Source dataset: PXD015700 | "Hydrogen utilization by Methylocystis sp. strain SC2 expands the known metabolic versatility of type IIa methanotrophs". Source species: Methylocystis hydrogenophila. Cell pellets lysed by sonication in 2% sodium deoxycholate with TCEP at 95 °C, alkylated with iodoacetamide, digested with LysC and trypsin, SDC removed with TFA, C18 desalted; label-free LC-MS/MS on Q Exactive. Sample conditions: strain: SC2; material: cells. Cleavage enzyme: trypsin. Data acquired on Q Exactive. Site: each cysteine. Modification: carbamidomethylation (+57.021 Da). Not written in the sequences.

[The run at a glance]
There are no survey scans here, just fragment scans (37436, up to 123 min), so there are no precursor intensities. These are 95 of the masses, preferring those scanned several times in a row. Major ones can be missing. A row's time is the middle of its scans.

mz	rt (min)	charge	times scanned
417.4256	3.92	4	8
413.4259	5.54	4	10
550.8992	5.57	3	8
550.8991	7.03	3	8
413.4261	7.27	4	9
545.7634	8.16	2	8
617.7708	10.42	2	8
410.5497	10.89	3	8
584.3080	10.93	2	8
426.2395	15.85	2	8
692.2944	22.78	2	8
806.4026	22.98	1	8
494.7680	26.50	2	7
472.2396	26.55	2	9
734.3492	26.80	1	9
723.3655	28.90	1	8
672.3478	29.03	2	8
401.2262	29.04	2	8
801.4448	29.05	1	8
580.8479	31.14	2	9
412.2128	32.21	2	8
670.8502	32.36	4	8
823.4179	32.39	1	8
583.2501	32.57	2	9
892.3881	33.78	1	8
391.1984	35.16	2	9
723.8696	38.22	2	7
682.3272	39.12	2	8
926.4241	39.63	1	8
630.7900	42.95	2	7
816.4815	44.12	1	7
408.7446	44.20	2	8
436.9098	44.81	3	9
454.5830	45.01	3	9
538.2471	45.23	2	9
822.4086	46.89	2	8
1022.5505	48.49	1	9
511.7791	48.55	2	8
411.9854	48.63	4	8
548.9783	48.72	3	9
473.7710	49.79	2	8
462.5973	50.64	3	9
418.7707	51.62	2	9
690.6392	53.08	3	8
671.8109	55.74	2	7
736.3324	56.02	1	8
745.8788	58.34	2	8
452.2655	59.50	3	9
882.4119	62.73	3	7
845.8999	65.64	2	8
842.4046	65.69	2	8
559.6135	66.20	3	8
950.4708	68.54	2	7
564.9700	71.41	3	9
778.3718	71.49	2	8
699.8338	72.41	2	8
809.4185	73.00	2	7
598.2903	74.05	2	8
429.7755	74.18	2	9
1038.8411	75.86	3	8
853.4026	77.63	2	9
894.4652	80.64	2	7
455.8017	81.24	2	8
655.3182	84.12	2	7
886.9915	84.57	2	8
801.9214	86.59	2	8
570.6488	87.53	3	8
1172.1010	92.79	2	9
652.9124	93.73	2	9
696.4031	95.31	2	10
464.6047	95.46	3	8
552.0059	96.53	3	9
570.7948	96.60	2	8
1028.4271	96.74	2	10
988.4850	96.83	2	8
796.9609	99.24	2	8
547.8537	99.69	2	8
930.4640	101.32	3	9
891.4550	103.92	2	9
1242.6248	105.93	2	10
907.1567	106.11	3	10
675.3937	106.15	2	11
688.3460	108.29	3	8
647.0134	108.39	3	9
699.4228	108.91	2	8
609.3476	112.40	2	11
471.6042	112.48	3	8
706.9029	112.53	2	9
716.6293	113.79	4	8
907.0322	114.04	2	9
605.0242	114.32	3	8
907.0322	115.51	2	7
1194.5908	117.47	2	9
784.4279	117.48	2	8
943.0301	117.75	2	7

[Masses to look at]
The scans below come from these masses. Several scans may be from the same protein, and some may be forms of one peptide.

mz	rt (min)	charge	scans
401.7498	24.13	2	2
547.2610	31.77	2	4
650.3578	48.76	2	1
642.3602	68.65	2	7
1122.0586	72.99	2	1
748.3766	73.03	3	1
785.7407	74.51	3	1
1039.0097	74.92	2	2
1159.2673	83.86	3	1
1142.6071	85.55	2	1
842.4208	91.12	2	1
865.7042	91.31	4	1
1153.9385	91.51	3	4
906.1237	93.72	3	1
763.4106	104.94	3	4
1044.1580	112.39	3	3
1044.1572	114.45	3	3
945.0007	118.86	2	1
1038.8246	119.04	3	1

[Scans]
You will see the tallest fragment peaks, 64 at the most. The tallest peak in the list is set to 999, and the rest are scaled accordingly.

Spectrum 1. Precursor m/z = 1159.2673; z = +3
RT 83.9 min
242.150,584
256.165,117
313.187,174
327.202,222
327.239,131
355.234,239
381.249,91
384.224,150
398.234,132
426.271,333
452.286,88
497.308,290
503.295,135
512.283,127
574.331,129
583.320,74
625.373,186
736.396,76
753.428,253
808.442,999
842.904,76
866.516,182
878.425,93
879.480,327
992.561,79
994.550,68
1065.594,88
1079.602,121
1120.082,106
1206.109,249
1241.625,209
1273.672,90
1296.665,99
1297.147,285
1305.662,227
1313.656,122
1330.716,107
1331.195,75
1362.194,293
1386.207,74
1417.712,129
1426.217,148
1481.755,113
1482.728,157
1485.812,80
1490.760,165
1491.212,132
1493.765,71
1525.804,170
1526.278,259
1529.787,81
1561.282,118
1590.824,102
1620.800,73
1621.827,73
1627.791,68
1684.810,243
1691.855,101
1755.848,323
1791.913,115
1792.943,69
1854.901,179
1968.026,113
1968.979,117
Marked peaks: 503.295 [y4] | 574.331 [y5] | 808.442 [y7] | 879.480 [y8] | 992.561 [y9] | 1079.602 [y10] | 1313.656 [y12] | 1627.791 [y15] | 1684.810 [y16] | 842.904 [y16++] | 1755.848 [y17] | 878.425 [y17++] | 1854.901 [y18] | 1968.026 [y19] | 1120.082 [y22++] | 1206.109 [y24++] | 1241.625 [y25++] | 1305.662 [y26++] | 1362.194 [y27++] | 1426.217 [y28++] | 1561.282 [y31++] | 242.150 [b3] | 355.234 [b4] | 426.271 [b5] | 497.308 [b6] | 625.373 [b7] | 753.428 [b8] | 866.516 [b9] | 994.550 [b10] | 1065.594 [b11] | 1620.800 [y16-CH4SO] | 1691.855 [y17-CH4SO] | 1296.665 [y26-H2O++] | 1297.147 [y26-NH3++] | 1417.712 [y28-NH3++] | 1481.755 [y29-NH3++] | 736.396 [b8-NH3] | 327.239 [a4] | 256.165 [internal ALA] | 313.187 [internal IQA] | 327.202 [internal ALAA] | 384.224 [internal LAAQ]
Hits:
1. AVALAAQQIQAGDASIIVAGGQESM(+15.99)SLAPHASQLR [0.99]
From: Beta-ketothiolase (EHO51_03030, A0A3G8M3U8, Methylocystis rosea)

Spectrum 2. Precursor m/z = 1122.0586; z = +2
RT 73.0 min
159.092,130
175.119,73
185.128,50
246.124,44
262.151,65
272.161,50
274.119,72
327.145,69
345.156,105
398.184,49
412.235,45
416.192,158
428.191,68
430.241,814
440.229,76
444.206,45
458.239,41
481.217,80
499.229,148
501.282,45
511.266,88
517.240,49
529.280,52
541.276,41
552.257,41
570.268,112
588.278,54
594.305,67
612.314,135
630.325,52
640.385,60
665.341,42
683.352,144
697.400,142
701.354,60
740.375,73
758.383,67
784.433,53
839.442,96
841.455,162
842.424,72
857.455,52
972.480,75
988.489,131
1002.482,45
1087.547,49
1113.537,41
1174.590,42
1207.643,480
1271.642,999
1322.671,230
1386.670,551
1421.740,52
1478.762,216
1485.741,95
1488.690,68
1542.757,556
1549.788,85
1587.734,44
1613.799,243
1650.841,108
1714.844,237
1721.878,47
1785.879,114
Marked peaks: 175.119 [y1] | 262.151 [y2] | 430.241 [y4] | 640.385 [y6] | 697.400 [y7] | 784.433 [y8] | 841.455 [y9] | 988.489 [y10] | 1174.590 [y12] | 1271.642 [y13] | 1386.670 [y14] | 1485.741 [y15] | 1542.757 [y16] | 1613.799 [y17] | 1714.844 [y18] | 1785.879 [y19] | 185.128 [b2] | 272.161 [b3] | 458.239 [b4] | 529.280 [b5] | 630.325 [b6] | 758.383 [b8] | 857.455 [b9] | 972.480 [b10] | 412.235 [y4-H2O] | 1207.643 [y13-CH4SO] | 1322.671 [y14-CH4SO] | 1421.740 [y15-CH4SO] | 1478.762 [y16-CH4SO] | 1650.841 [y18-CH4SO] | 1721.878 [y19-CH4SO] | 440.229 [b4-H2O] | 511.266 [b5-H2O] | 612.314 [b6-H2O] | 683.352 [b7-H2O] | 740.375 [b8-H2O] | 839.442 [b9-H2O] | 501.282 [a5] | 246.124 [internal SW-CO] | 274.119 [internal SW] | 327.145 [internal ASW-H2O] | 345.156 [internal ASW] | 416.192 [internal ASWA] | 159.092 [Imm-W]
Hits:
1. IASWATAGVDPSVM(+15.99)GSGPIPASR [0.99]
From: a variant or close relative of Beta-ketothiolase (EHO51_03030, A0A3G8M3U8, Methylocystis rosea)

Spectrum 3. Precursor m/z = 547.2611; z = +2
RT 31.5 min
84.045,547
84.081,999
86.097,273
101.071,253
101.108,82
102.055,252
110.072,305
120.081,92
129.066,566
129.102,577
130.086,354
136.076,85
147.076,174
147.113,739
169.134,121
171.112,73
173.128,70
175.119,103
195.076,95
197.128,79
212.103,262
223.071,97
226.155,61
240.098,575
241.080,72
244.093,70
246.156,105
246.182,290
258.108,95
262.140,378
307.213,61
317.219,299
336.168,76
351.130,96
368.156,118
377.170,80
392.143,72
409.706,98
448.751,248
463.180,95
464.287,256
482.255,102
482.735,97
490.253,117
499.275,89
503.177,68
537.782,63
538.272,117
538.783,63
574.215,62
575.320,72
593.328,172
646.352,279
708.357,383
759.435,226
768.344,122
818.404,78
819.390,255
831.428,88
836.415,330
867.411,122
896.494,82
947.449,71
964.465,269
Marked peaks: 147.113 [y1] | 246.182 [y2] | 317.219 [y3] | 464.287 [y4] | 593.328 [y5] | 708.357 [y6] | 836.415 [y7] | 964.465 [y8] | 482.735 [y8++] | 258.108 [b2] | 129.102 [y1-H2O] | 130.086 [y1-NH3] | 575.320 [y5-H2O] | 818.404 [y7-H2O] | 819.390 [y7-NH3] | 409.706 [y7-H2O++] | 947.449 [y8-NH3] | 240.098 [b2-H2O] | 241.080 [b2-NH3] | 368.156 [b3-H2O] | 102.055 [a1] | 392.143 [internal DEF] | 463.180 [internal DEFA] | 84.045 [Imm-E-H2O] | 84.081 [Imm-K-NH3] | 101.071 [Imm-Q] | 101.108 [Imm-K] | 120.081 [Imm-F]
Hits:
1. EQQDEFAVK [0.99]
From: Beta-ketothiolase (EHO51_03030, A0A3G8M3U8, Methylocystis rosea)

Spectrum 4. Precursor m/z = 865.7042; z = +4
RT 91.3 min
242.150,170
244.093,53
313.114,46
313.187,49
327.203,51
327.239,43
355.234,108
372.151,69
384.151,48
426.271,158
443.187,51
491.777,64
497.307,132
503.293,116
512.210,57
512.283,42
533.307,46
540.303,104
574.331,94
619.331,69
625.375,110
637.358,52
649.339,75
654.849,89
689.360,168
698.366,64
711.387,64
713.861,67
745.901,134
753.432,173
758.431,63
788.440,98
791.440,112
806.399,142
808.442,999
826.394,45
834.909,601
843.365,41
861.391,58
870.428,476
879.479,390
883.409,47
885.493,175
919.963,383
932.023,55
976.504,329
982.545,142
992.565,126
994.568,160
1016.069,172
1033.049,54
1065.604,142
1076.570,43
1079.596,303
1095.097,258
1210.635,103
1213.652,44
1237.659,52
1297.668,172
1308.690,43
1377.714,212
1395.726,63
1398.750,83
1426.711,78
Relative to scan 1, this peptide measures about 15.99 Da lighter. Recurring here: scan 1's b10, b11, y4, y5, y7, y8, y9 and y10. Moved by the same mass, divided by the ion's charge: scan 1's y12 to 1297.668, y16++ to 834.909, y17++ to 870.428.
Marked peaks: 503.293 [y4] | 574.331 [y5] | 711.387 [y6] | 808.442 [y7] | 879.479 [y8] | 992.565 [y9] | 1079.596 [y10] | 540.303 [y10++] | 1210.635 [y11] | 1297.668 [y12] | 649.339 [y12++] | 1426.711 [y13] | 713.861 [y13++] | 806.399 [y15++] | 834.909 [y16++] | 870.428 [y17++] | 919.963 [y18++] | 976.504 [y19++] | 1033.049 [y20++] | 1076.570 [y21++] | 242.150 [b3] | 355.234 [b4] | 426.271 [b5] | 497.307 [b6] | 753.432 [b8] | 994.568 [b10] | 1065.604 [b11] | 1237.659 [b13] | 1308.690 [b14] | 1395.726 [b15] | 826.394 [y16-NH3++] | 1377.714 [b15-H2O] | 327.239 [a4] | 244.093 [internal AGD] | 313.187 [internal IQA] | 327.203 [internal ALAA] | 372.151 [internal QAGD]
Hits:
1. AVALAAQQIQAGDASIIVAGGQESMSLAPHASQLR [0.99]
From: Beta-ketothiolase (EHO51_03030, A0A3G8M3U8, Methylocystis rosea)

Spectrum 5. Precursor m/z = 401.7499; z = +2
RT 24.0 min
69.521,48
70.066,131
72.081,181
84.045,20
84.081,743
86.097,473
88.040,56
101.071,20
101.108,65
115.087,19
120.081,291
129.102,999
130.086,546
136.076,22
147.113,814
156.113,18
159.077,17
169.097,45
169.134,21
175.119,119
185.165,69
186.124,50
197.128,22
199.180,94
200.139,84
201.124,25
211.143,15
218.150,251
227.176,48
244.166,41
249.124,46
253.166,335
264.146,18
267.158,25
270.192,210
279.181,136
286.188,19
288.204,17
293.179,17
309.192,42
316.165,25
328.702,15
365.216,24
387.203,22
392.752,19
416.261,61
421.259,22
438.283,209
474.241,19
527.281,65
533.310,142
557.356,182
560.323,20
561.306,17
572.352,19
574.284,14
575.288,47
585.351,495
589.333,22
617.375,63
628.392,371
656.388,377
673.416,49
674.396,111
Marked peaks: 147.113 [y1] | 218.150 [y2] | 365.216 [y3] | 533.310 [y5] | 267.158 [y5++] | 270.192 [b2] | 438.283 [b4] | 585.351 [b5] | 293.179 [b5++] | 656.388 [b6] | 129.102 [y1-H2O] | 130.086 [y1-NH3] | 200.139 [y2-H2O] | 201.124 [y2-NH3] | 253.166 [b2-NH3] | 421.259 [b4-NH3] | 557.356 [a5] | 628.392 [a6] | 169.097 [internal PA] | 316.165 [internal PAF] | 387.203 [internal PAFA] | 70.066 [Imm-P] | 84.081 [Imm-K-NH3] | 86.097 [Imm-L/I] | 101.108 [Imm-K] | 120.081 [Imm-F]
Hits:
1. LRPAFAK [0.85]
2. anything else [0.15]
From: Beta-ketothiolase (EHO51_03030, A0A3G8M3U8, Methylocystis rosea)

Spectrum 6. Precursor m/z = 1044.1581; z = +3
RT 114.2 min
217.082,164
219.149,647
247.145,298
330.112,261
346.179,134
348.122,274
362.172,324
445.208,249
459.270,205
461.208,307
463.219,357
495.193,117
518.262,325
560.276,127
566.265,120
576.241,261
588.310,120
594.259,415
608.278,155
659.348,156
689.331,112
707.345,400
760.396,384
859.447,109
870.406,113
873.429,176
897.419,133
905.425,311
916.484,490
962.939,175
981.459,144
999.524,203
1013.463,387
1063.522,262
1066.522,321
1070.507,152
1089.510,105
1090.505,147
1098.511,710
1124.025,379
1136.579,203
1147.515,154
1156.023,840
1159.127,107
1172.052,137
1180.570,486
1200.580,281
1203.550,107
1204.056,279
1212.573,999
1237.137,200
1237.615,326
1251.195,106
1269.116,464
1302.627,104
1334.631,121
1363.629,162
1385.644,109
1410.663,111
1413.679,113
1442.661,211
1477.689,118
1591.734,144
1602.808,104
Marked peaks: 459.270 [y4] | 588.310 [y5] | 659.348 [y6] | 760.396 [y7] | 916.484 [y9] | 1063.522 [y10] | 1200.580 [y11] | 1363.629 [y12] | 1477.689 [y13] | 1591.734 [y14] | 905.425 [y16++] | 962.939 [y17++] | 1013.463 [y18++] | 1098.511 [y20++] | 1156.023 [y21++] | 1212.573 [y22++] | 1269.116 [y23++] | 1334.631 [y24++] | 1442.661 [y26++] | 247.145 [b2] | 362.172 [b3] | 463.219 [b4] | 594.259 [b5] | 707.345 [b6] | 999.524 [y10-CH4SO] | 1136.579 [y11-CH4SO] | 873.429 [y16-CH4SO++] | 981.459 [y18-CH4SO++] | 1089.510 [y20-H2O++] | 1124.025 [y21-CH4SO++] | 1147.515 [y21-NH3++] | 1180.570 [y22-CH4SO++] | 1203.550 [y22-H2O++] | 1204.056 [y22-NH3++] | 1302.627 [y24-CH4SO++] | 1410.663 [y26-CH4SO++] | 445.208 [b4-H2O] | 689.331 [b6-H2O] | 219.149 [a2] | 566.265 [a5] | 217.082 [internal DT] | 330.112 [internal DTM-H2O] | 346.179 [internal TMI] | 348.122 [internal DTM] | 461.208 [internal DTMI]
Hits:
1. FVDTMIIDGLTDAFNNYHM(+15.99)GVTAENVAR [0.99]
From: Beta-ketothiolase (EHO51_03030, A0A3G8M3U8, Methylocystis rosea)

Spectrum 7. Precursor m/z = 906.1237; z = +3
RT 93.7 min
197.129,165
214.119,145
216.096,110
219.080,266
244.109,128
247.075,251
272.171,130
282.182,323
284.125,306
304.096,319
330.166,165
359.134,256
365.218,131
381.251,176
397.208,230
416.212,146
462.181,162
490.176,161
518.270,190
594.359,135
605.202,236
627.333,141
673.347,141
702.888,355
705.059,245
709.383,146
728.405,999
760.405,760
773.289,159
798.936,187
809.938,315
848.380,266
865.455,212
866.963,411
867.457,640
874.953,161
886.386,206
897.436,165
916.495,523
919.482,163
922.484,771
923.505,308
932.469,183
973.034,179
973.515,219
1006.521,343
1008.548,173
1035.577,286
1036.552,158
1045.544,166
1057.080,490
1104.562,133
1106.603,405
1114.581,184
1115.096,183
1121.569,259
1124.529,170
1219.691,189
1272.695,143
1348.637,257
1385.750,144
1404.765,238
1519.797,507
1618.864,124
Marked peaks: 518.270 [y6] | 728.405 [y8] | 865.455 [y9] | 922.484 [y10] | 1035.577 [y11] | 1106.603 [y12] | 1219.691 [y13] | 1404.765 [y16] | 702.888 [y16++] | 247.075 [b2] | 304.096 [b3] | 490.176 [b4] | 605.202 [b5] | 773.289 [b7] | 886.386 [b8] | 219.080 [a2] | 462.181 [a4] | 216.096 [internal GAS] | 282.182 [internal PAI] | 284.125 [internal DPA] | 359.134 [internal GWD] | 381.251 [internal PAIV] | 397.208 [internal DPAI] | 594.359 [internal PAIVNV]
Hits:
1. DMGWDPAIVNVNGGAIAIGHPIGASGAR [0.99]
From: Beta-ketothiolase (EHO51_03030, A0A3G8M3U8, Methylocystis rosea)

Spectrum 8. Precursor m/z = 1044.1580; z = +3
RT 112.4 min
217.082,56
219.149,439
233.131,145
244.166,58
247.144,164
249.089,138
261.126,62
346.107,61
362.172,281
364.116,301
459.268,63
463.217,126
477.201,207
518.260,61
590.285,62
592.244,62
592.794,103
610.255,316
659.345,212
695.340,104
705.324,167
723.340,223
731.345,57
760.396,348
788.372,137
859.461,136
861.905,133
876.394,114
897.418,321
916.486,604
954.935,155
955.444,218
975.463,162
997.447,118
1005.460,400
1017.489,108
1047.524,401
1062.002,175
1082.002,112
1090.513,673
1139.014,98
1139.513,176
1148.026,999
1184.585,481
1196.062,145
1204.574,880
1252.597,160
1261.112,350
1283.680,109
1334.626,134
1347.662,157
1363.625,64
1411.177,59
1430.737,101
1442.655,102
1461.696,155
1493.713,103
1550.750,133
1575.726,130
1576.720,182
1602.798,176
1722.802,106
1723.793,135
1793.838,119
The same precursor as scan 6, but 2 min earlier. A modification may sit on another residue here, which would move the fragments between the two sites. Recurring here: that scan's b3, b4, y4, y6, y7, y9, y24++ and y26++.
Marked peaks: 459.268 [y4] | 659.345 [y6] | 760.396 [y7] | 859.461 [y8] | 916.486 [y9] | 1047.524 [y10] | 1184.585 [y11] | 592.794 [y11++] | 1347.662 [y12] | 1461.696 [y13] | 731.345 [y13++] | 1575.726 [y14] | 788.372 [y14++] | 1722.802 [y15] | 861.905 [y15++] | 1793.838 [y16] | 897.418 [y16++] | 954.935 [y17++] | 1005.460 [y18++] | 1062.002 [y19++] | 1090.513 [y20++] | 1148.026 [y21++] | 1204.574 [y22++] | 1261.112 [y23++] | 1334.626 [y24++] | 1442.655 [y26++] | 247.144 [b2] | 362.172 [b3] | 463.217 [b4] | 610.255 [b5] | 723.340 [b6] | 1082.002 [y20-NH3++] | 1139.014 [y21-H2O++] | 1139.513 [y21-NH3++] | 1196.062 [y22-NH3++] | 1252.597 [y23-NH3++] | 592.244 [b5-H2O] | 705.324 [b6-H2O] | 219.149 [a2] | 695.340 [a6] | 217.082 [internal DT] | 233.131 [internal M(+15.99)I-CO] | 249.089 [internal TM(+15.99)] | 261.126 [internal M(+15.99)I] | 346.107 [internal DTM(+15.99)-H2O] | 364.116 [internal DTM(+15.99)] | 477.201 [internal DTM(+15.99)I] | 955.444 [y17++ 13C] | 1576.720 [y14 13C] | 1723.793 [y15 13C]
Hits:
1. FVDTM(+15.99)IIDGLTDAFNNYHMGVTAENVAR [0.99]
From: Beta-ketothiolase (EHO51_03030, A0A3G8M3U8, Methylocystis rosea)

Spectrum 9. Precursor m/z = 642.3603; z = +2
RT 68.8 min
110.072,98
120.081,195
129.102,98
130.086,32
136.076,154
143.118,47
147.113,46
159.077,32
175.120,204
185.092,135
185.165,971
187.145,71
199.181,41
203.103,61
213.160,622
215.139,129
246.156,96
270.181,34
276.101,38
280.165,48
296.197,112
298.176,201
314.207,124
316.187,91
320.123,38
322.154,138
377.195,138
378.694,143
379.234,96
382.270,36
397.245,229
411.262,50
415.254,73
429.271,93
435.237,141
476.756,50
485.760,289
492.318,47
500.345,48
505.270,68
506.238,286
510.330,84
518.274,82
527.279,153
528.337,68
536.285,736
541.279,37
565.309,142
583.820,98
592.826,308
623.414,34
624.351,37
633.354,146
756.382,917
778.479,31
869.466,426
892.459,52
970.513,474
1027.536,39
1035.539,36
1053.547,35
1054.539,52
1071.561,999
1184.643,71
Marked peaks: 175.120 [y1] | 246.156 [y2] | 377.195 [y3] | 506.238 [y4] | 322.154 [y5++] | 756.382 [y6] | 378.694 [y6++] | 869.466 [y7] | 435.237 [y7++] | 970.513 [y8] | 485.760 [y8++] | 1071.561 [y9] | 536.285 [y9++] | 1184.643 [y10] | 592.826 [y10++] | 213.160 [b2] | 314.207 [b3] | 415.254 [b4] | 528.337 [b5] | 778.479 [b7] | 476.756 [y8-H2O++] | 1053.547 [y9-H2O] | 1054.539 [y9-NH3] | 527.279 [y9-H2O++] | 583.820 [y10-H2O++] | 296.197 [b3-H2O] | 397.245 [b4-H2O] | 510.330 [b5-H2O] | 623.414 [b6-H2O] | 185.165 [a2] | 500.345 [a5] | 633.354 [parent-H2O++] | 185.092 [internal TT-H2O] | 187.145 [internal LT-CO] | 203.103 [internal TT] | 215.139 [internal LT] | 298.176 [internal LTT-H2O] | 316.187 [internal LTT] | 429.271 [internal LTTL] | 110.072 [Imm-H]
Hits:
1. VLTTLLHEMAR [0.99]
From: Beta-ketothiolase (EHO51_03030, A0A3G8M3U8, Methylocystis rosea)

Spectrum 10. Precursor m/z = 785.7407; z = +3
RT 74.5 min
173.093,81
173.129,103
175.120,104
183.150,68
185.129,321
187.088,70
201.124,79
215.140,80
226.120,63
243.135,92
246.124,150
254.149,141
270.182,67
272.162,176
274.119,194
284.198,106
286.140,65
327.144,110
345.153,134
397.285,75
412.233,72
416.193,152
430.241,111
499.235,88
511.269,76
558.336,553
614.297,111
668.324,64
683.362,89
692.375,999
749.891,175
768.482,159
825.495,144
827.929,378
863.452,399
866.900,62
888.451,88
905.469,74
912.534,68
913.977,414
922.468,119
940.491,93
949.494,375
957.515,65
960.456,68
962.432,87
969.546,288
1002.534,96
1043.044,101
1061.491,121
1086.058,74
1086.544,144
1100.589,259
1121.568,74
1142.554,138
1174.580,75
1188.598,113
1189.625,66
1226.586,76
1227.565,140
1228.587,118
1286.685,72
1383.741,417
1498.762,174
Relative to scan 2, this peptide measures about 112.10 Da heavier. The peaks in common include that scan's b2 and b3. Moved by the same mass: scan 2's y10 to 1100.589 (y11 here), y12 to 1286.685 (y13 here), y13 to 1383.741 (y14 here), y14 to 1498.762 (y15 here).
Marked peaks: 558.336 [y5] | 825.495 [y8] | 912.534 [y9] | 969.546 [y10] | 1100.589 [y11] | 1286.685 [y13] | 1383.741 [y14] | 692.375 [y14++] | 1498.762 [y15] | 749.891 [y15++] | 827.929 [y17++] | 863.452 [y18++] | 913.977 [y19++] | 949.494 [y20++] | 1086.058 [y22++] | 1121.568 [y23++] | 185.129 [b2] | 272.162 [b3] | 905.469 [y19-NH3++] | 940.491 [y20-H2O++] | 254.149 [b3-H2O] | 511.269 [b5-H2O] | 173.093 [internal AT] | 246.124 [internal SW-CO] | 274.119 [internal SW] | 412.233 [internal PASR] | 416.193 [internal ASWA]
Hits:
1. IASWATAGVDPSVMGSGPIPASRK [0.99]
From: a variant or close relative of Beta-ketothiolase (EHO51_03030, A0A3G8M3U8, Methylocystis rosea)

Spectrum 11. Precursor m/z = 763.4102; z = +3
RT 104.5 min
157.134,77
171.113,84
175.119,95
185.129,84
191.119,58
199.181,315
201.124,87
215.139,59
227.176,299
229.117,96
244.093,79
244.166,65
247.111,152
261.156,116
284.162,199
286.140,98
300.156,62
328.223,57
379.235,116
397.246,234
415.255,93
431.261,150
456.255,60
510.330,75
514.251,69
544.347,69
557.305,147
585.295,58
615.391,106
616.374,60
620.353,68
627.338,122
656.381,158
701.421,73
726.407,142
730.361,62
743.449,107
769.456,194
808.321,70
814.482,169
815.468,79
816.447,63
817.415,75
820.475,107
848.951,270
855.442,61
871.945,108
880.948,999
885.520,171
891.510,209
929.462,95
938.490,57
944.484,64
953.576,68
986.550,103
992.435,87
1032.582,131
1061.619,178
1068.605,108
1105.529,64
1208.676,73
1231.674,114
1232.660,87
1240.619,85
Marked peaks: 261.156 [y2] | 431.261 [y4] | 544.347 [y5] | 615.391 [y6] | 743.449 [y7] | 814.482 [y8] | 885.520 [y9] | 1032.582 [y10] | 1232.660 [y12] | 944.484 [y18++] | 171.113 [b2] | 286.140 [b3] | 514.251 [b5] | 627.338 [b6] | 726.407 [y7-NH3] | 300.156 [internal ADL]
Hits:
1. VADLDLIEANEAFAAQALAVNK with an M+2 precursor [0.90]
From: Beta-ketothiolase (EHO51_03030, A0A3G8M3U8, Methylocystis rosea)

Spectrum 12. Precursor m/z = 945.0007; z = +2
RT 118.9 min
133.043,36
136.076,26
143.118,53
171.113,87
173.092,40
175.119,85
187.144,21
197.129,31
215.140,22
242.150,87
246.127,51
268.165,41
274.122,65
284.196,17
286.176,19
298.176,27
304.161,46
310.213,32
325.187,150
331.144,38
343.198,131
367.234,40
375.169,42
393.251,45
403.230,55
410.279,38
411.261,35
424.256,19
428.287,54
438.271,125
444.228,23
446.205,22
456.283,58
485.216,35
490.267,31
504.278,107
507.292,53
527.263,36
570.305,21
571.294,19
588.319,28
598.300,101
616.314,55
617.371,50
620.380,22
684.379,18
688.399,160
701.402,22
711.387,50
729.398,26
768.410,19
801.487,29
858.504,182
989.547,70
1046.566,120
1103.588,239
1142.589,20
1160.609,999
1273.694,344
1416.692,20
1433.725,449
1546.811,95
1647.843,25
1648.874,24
Marked peaks: 175.119 [y1] | 304.161 [y2] | 403.230 [y3] | 504.278 [y4] | 688.399 [y6] | 801.487 [y7] | 858.504 [y8] | 989.547 [y9] | 1046.566 [y10] | 1103.588 [y11] | 1160.609 [y12] | 1273.694 [y13] | 1433.725 [y14] | 1546.811 [y15] | 1647.843 [y16] | 171.113 [b2] | 242.150 [b3] | 343.198 [b4] | 456.283 [b5] | 616.314 [b6] | 729.398 [b7] | 1142.589 [y12-H2O] | 1416.692 [y14-NH3] | 325.187 [b4-H2O] | 438.271 [b5-H2O] | 598.300 [b6-H2O] | 711.387 [b7-H2O] | 768.410 [b8-H2O] | 143.118 [a2] | 428.287 [a5] | 588.319 [a6] | 701.402 [a7] | 173.092 [internal AT] | 187.144 [internal TL-CO] | 197.129 [internal TL-H2O] | 215.140 [internal TL] | 246.127 [internal LC-CO] | 268.165 [internal LAT-H2O] | 274.122 [internal LC] | 286.176 [internal LAT] | 331.144 [internal CIG] | 375.169 [internal TLC] | 444.228 [internal LCIG] | 446.205 [internal ATLC] | 133.043 [Imm-C(cam)]
Hits:
1. GLATLCIGGGMGIALTVER [0.99]
From: Beta-ketothiolase (EHO51_03030, A0A3G8M3U8, Methylocystis rosea)

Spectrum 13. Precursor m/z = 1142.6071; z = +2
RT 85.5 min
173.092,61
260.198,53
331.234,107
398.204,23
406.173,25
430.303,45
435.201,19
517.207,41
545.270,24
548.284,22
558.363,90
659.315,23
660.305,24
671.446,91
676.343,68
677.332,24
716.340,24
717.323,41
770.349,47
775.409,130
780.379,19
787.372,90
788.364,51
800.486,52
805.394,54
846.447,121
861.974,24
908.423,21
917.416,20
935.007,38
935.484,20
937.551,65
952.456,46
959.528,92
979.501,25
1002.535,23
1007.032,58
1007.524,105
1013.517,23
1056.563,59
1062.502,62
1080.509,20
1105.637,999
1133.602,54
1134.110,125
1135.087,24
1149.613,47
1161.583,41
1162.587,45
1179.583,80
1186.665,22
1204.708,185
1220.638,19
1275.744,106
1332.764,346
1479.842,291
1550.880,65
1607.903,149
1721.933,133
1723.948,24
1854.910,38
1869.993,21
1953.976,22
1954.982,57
Marked peaks: 260.198 [y2] | 331.234 [y3] | 430.303 [y4] | 558.363 [y6] | 671.446 [y7] | 800.486 [y8] | 937.551 [y9] | 1105.637 [y11] | 1204.708 [y12] | 1275.744 [y13] | 1332.764 [y14] | 1479.842 [y15] | 1550.880 [y16] | 1607.903 [y17] | 1721.933 [y18] | 935.007 [y19++] | 1007.032 [y21++] | 1056.563 [y22++] | 173.092 [b2] | 677.332 [b7] | 805.394 [b9] | 952.456 [b10] | 1080.509 [b12] | 1179.583 [b13] | 1854.910 [b20] | 1953.976 [b21] | 398.204 [b5-H2O] | 545.270 [b6-H2O] | 659.315 [b7-H2O] | 660.305 [b7-NH3] | 716.340 [b8-H2O] | 717.323 [b8-NH3] | 787.372 [b9-H2O] | 788.364 [b9-NH3] | 1062.502 [b12-H2O] | 1161.583 [b13-H2O] | 1133.602 [parent-H2O++] | 1134.110 [parent-NH3++] | 406.173 [internal GSFN] | 435.201 [internal PAHE] | 548.284 [internal PAHEL] | 1162.587 [b13-H2O 13C]
Hits:
1. TAVGSFNGAFGAVPAHELGAVAIK [0.99]
From: Beta-ketothiolase (EHO51_03030, A0A3G8M3U8, Methylocystis rosea)

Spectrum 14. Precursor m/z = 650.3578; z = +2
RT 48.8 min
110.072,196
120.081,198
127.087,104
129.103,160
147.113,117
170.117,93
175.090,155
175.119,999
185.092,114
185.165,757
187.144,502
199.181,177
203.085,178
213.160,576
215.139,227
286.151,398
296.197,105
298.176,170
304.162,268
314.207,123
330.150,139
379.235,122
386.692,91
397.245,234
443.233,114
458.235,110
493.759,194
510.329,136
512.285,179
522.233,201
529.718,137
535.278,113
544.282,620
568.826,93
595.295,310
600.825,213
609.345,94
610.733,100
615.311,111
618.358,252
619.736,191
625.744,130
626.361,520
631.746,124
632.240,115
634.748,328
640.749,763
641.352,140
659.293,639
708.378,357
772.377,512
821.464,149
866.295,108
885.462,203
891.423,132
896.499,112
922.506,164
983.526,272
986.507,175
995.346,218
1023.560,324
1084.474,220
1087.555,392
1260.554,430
Relative to scan 9, the neutral mass is about 15.99 Da heavier. The peaks in common include scan 9's b2, b3 and y1. Shifted by that mass, divided by the ion's charge: that scan's y4 to 522.233, y5++ to 330.150, y6 to 772.377, y6++ to 386.692, y7 to 885.462.
Marked peaks: 175.119 [y1] | 522.233 [y4] | 659.293 [y5] | 330.150 [y5++] | 772.377 [y6] | 386.692 [y6++] | 885.462 [y7] | 443.233 [y7++] | 986.507 [y8] | 493.759 [y8++] | 1087.555 [y9] | 544.282 [y9++] | 600.825 [y10++] | 213.160 [b2] | 314.207 [b3] | 458.235 [y4-CH4SO] | 595.295 [y5-CH4SO] | 708.378 [y6-CH4SO] | 821.464 [y7-CH4SO] | 922.506 [y8-CH4SO] | 1023.560 [y9-CH4SO] | 512.285 [y9-CH4SO++] | 535.278 [y9-H2O++] | 568.826 [y10-CH4SO++] | 296.197 [b3-H2O] | 397.245 [b4-H2O] | 510.329 [b5-H2O] | 185.165 [a2] | 618.358 [parent-CH4SO++] | 641.352 [parent-H2O++] | 187.144 [internal LT-CO] | 215.139 [internal LT] | 110.072 [Imm-H]
Hits:
1. VLTTLLHEM(+15.99)AR [0.99]
From: Beta-ketothiolase (EHO51_03030, A0A3G8M3U8, Methylocystis rosea)

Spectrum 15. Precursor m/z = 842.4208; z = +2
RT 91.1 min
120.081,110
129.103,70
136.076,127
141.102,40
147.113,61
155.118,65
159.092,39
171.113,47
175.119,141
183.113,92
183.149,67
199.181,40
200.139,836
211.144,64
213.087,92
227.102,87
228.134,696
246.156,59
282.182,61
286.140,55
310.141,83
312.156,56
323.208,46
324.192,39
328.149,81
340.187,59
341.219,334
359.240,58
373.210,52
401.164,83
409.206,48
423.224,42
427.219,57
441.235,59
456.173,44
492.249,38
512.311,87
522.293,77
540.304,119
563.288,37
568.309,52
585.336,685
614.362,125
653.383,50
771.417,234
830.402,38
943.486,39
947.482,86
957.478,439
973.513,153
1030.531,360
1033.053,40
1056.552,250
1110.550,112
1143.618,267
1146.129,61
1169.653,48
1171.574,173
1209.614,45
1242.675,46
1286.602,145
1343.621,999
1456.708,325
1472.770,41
Marked peaks: 175.119 [y1] | 246.156 [y2] | 359.240 [y3] | 585.336 [y5] | 771.417 [y6] | 957.478 [y8] | 1056.552 [y9] | 1171.574 [y10] | 1286.602 [y11] | 1343.621 [y12] | 1456.708 [y13] | 228.134 [b2] | 341.219 [b3] | 568.309 [y5-NH3] | 323.208 [b3-H2O] | 324.192 [b3-NH3] | 200.139 [a2] | 171.113 [internal IG] | 227.102 [internal PE] | 286.140 [internal IGD] | 340.187 [internal PEL] | 401.164 [internal IGDD] | 159.092 [Imm-W]
Hits:
1. NLIGDDVDAWPELAR [0.99]
From: N5-carboxyaminoimidazole ribonucleotide synthase (purK, A0A3G8MAZ1, Methylocystis rosea)

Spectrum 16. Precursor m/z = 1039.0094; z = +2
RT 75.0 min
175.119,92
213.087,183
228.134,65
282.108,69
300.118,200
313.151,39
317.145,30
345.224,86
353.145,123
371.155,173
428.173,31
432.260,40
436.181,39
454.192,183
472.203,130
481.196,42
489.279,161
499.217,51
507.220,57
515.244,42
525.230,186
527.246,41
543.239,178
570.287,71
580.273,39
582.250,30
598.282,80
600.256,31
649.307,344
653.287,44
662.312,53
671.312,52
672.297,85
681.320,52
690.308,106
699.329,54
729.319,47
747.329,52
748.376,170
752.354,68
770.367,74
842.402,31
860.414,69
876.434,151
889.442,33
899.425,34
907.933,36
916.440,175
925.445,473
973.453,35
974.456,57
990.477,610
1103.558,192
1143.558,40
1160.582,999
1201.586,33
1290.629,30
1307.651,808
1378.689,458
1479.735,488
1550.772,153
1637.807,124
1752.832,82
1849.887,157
Marked peaks: 175.119 [y1] | 345.224 [y3] | 432.260 [y4] | 489.279 [y5] | 649.307 [y6] | 748.376 [y7] | 876.434 [y8] | 990.477 [y9] | 1103.558 [y10] | 1160.582 [y11] | 1307.651 [y12] | 1378.689 [y13] | 1479.735 [y14] | 1550.772 [y15] | 1637.807 [y16] | 1752.832 [y17] | 1849.887 [y18] | 925.445 [y18++] | 228.134 [b3] | 527.246 [b6] | 598.282 [b7] | 699.329 [b8] | 770.367 [b9] | 974.456 [b11] | 1201.586 [b13] | 973.453 [y9-NH3] | 1143.558 [y11-NH3] | 1290.629 [y12-NH3] | 916.440 [y18-H2O++] | 580.273 [b7-H2O] | 681.320 [b8-H2O] | 752.354 [b9-H2O] | 899.425 [b10-H2O] | 570.287 [a7] | 213.087 [internal PD] | 282.108 [internal PDS-H2O] | 300.118 [internal PDS] | 371.155 [internal PDSA] | 472.203 [internal PDSAT] | 543.239 [internal PDSATA]
Hits:
1. AGVPDSATAFGINQVCGSGLR [0.99]
From: Beta-ketothiolase (EHO51_03030, A0A3G8M3U8, Methylocystis rosea)

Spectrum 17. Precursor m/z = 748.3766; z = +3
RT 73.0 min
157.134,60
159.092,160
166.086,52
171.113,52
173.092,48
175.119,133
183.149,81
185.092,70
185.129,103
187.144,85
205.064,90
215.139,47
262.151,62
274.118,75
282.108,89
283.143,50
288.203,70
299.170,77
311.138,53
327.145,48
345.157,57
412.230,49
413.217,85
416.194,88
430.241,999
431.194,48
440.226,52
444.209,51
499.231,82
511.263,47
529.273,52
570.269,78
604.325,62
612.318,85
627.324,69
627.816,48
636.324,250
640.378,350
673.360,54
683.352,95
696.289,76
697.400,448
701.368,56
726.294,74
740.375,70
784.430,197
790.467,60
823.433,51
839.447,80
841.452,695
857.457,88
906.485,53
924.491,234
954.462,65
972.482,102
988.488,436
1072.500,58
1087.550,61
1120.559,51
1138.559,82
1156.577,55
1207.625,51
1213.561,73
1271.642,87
Same neutral mass as scan 2, at another charge and at about the same time. The peaks in common include that scan's y2, y4, y6, y7, y8, y9, y10 and y13.
Marked peaks: 175.119 [y1] | 262.151 [y2] | 430.241 [y4] | 640.378 [y6] | 697.400 [y7] | 784.430 [y8] | 841.452 [y9] | 988.488 [y10] | 1087.550 [y11] | 1271.642 [y13] | 636.324 [y13++] | 185.129 [b2] | 529.273 [b5] | 701.368 [b7] | 857.457 [b9] | 972.482 [b10] | 412.230 [y4-H2O] | 413.217 [y4-NH3] | 924.491 [y10-CH4SO] | 604.325 [y13-CH4SO++] | 627.324 [y13-H2O++] | 627.816 [y13-NH3++] | 440.226 [b4-H2O] | 511.263 [b5-H2O] | 612.318 [b6-H2O] | 683.352 [b7-H2O] | 740.375 [b8-H2O] | 839.447 [b9-H2O] | 954.462 [b10-H2O] | 1138.559 [b12-H2O] | 157.134 [a2] | 173.092 [internal AT] | 185.092 [internal PS] | 205.064 [internal M(+15.99)G] | 274.118 [internal SW] | 327.145 [internal ASW-H2O] | 345.157 [internal ASW] | 416.194 [internal ASWA] | 431.194 [internal PSVM(+15.99)] | 159.092 [Imm-W]
Hits:
1. IASWATAGVDPSVM(+15.99)GSGPIPASR [0.99]
From: a variant or close relative of Beta-ketothiolase (EHO51_03030, A0A3G8M3U8, Methylocystis rosea)

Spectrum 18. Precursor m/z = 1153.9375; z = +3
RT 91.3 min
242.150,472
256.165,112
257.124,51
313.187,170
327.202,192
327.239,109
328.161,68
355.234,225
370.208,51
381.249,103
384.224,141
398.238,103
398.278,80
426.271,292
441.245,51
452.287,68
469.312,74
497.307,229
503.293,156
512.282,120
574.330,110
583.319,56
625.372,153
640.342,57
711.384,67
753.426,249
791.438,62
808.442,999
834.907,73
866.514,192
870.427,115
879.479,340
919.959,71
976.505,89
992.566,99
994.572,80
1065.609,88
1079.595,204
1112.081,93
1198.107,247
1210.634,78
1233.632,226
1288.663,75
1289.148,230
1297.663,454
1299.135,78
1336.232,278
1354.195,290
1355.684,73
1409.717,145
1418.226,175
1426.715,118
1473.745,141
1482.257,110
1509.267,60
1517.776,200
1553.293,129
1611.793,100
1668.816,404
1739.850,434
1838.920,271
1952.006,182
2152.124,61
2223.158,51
Same neutral mass as scan 4, in a different charge state and at about the same time. Recurring here: scan 4's y10, y11, y12, y13, y16++, y17++, y18++ and y19++.
Marked peaks: 503.293 [y4] | 574.330 [y5] | 711.384 [y6] | 808.442 [y7] | 879.479 [y8] | 992.566 [y9] | 1079.595 [y10] | 1210.634 [y11] | 1297.663 [y12] | 1426.715 [y13] | 1611.793 [y15] | 1668.816 [y16] | 834.907 [y16++] | 1739.850 [y17] | 870.427 [y17++] | 1838.920 [y18] | 919.959 [y18++] | 1952.006 [y19] | 976.505 [y19++] | 2152.124 [y21] | 2223.158 [y22] | 1112.081 [y22++] | 1198.107 [y24++] | 1233.632 [y25++] | 1354.195 [y27++] | 1418.226 [y28++] | 1482.257 [y29++] | 1517.776 [y30++] | 1553.293 [y31++] | 242.150 [b3] | 355.234 [b4] | 426.271 [b5] | 497.307 [b6] | 625.372 [b7] | 753.426 [b8] | 866.514 [b9] | 994.572 [b10] | 1065.609 [b11] | 1289.148 [y26-NH3++] | 1409.717 [y28-NH3++] | 1473.745 [y29-NH3++] | 1509.267 [y30-NH3++] | 327.239 [a4] | 398.278 [a5] | 469.312 [a6] | 256.165 [internal ALA] | 257.124 [internal QQ] | 313.187 [internal IQA] | 327.202 [internal ALAA] | 328.161 [internal AQQ] | 370.208 [internal QQI] | 384.224 [internal LAAQ] | 441.245 [internal AQQI]
Hits:
1. AVALAAQQIQAGDASIIVAGGQESMSLAPHASQLR [0.99]
From: Beta-ketothiolase (EHO51_03030, A0A3G8M3U8, Methylocystis rosea)

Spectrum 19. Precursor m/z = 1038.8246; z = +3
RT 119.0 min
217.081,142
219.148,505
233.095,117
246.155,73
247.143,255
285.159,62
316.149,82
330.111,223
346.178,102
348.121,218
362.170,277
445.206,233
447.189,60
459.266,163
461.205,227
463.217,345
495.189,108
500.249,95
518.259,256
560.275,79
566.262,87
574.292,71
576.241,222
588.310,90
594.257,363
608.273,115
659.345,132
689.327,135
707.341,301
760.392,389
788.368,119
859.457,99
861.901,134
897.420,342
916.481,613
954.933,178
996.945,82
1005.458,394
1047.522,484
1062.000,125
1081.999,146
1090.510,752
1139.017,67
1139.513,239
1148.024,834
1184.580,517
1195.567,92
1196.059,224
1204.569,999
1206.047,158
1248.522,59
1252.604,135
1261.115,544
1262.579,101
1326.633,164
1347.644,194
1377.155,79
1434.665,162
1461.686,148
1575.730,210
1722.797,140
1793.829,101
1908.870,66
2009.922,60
Relative to scan 8, this peptide measures about 16.00 Da lighter. Recurring here: that scan's y16++, y17++, y18++, y19++, y20++, y21++, y22++ and y23++. Shifted by that mass, divided by the ion's charge: that scan's b5 to 594.257, b6 to 707.341, y24++ to 1326.633, y26++ to 1434.665.
Marked peaks: 246.155 [y2] | 459.266 [y4] | 588.310 [y5] | 659.345 [y6] | 760.392 [y7] | 859.457 [y8] | 916.481 [y9] | 1047.522 [y10] | 1184.580 [y11] | 1347.644 [y12] | 1461.686 [y13] | 1575.730 [y14] | 788.368 [y14++] | 1722.797 [y15] | 861.901 [y15++] | 1793.829 [y16] | 897.420 [y16++] | 1908.870 [y17] | 954.933 [y17++] | 2009.922 [y18] | 1005.458 [y18++] | 1062.000 [y19++] | 1090.510 [y20++] | 1148.024 [y21++] | 1204.569 [y22++] | 1261.115 [y23++] | 1326.633 [y24++] | 1377.155 [y25++] | 1434.665 [y26++] | 247.143 [b2] | 362.170 [b3] | 463.217 [b4] | 594.257 [b5] | 707.341 [b6] | 996.945 [y18-NH3++] | 1081.999 [y20-NH3++] | 1139.017 [y21-H2O++] | 1139.513 [y21-NH3++] | 1195.567 [y22-H2O++] | 1196.059 [y22-NH3++] | 1252.604 [y23-NH3++] | 445.206 [b4-H2O] | 576.241 [b5-H2O] | 689.327 [b6-H2O] | 219.148 [a2] | 566.262 [a5] | 217.081 [internal DT] | 233.095 [internal TM] | 316.149 [internal VDT] | 330.111 [internal DTM-H2O] | 346.178 [internal TMI] | 348.121 [internal DTM] | 447.189 [internal VDTM] | 461.205 [internal DTMI]
Hits:
1. FVDTMIIDGLTDAFNNYHMGVTAENVAR [0.99]
From: Beta-ketothiolase (EHO51_03030, A0A3G8M3U8, Methylocystis rosea)

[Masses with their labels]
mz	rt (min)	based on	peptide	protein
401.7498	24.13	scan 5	LRPAFAK	Beta-ketothiolase (A0A3G8M3U8)
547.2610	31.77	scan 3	EQQDEFAVK	Beta-ketothiolase (A0A3G8M3U8)
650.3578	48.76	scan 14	VLTTLLHEM(+15.99)AR	Beta-ketothiolase (A0A3G8M3U8)
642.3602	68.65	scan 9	VLTTLLHEMAR	Beta-ketothiolase (A0A3G8M3U8)
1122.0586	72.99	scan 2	IASWATAGVDPSVM(+15.99)GSGPIPASR	a variant or close relative of Beta-ketothiolase (A0A3G8M3U8)
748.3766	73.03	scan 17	IASWATAGVDPSVM(+15.99)GSGPIPASR	a variant or close relative of Beta-ketothiolase (A0A3G8M3U8)
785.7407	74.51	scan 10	IASWATAGVDPSVMGSGPIPASRK	a variant or close relative of Beta-ketothiolase (A0A3G8M3U8)
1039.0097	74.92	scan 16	AGVPDSATAFGINQVCGSGLR	Beta-ketothiolase (A0A3G8M3U8)
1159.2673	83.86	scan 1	AVALAAQQIQAGDASIIVAGGQESM(+15.99)SLAPHASQLR	Beta-ketothiolase (A0A3G8M3U8)
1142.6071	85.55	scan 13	TAVGSFNGAFGAVPAHELGAVAIK	Beta-ketothiolase (A0A3G8M3U8)
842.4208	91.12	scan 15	NLIGDDVDAWPELAR	purK
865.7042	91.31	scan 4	AVALAAQQIQAGDASIIVAGGQESMSLAPHASQLR	Beta-ketothiolase (A0A3G8M3U8)
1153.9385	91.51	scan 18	AVALAAQQIQAGDASIIVAGGQESMSLAPHASQLR	Beta-ketothiolase (A0A3G8M3U8)
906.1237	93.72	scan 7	DMGWDPAIVNVNGGAIAIGHPIGASGAR	Beta-ketothiolase (A0A3G8M3U8)
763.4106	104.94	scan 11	VADLDLIEANEAFAAQALAVNK with an M+2 precursor	Beta-ketothiolase (A0A3G8M3U8)
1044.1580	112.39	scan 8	FVDTM(+15.99)IIDGLTDAFNNYHMGVTAENVAR	Beta-ketothiolase (A0A3G8M3U8)
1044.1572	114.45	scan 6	FVDTMIIDGLTDAFNNYHM(+15.99)GVTAENVAR	Beta-ketothiolase (A0A3G8M3U8)
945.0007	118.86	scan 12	GLATLCIGGGMGIALTVER	Beta-ketothiolase (A0A3G8M3U8)
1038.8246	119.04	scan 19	FVDTMIIDGLTDAFNNYHMGVTAENVAR	Beta-ketothiolase (A0A3G8M3U8)

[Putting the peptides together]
- Scans 1, 2, 3, 4, 5, 6, 7, 8, 9, 10, 11, 12, 13, 14, 16, 17, 18 and 19: 12 peptides of Beta-ketothiolase (EHO51_03030, A0A3G8M3U8, Methylocystis rosea) or of its close relatives.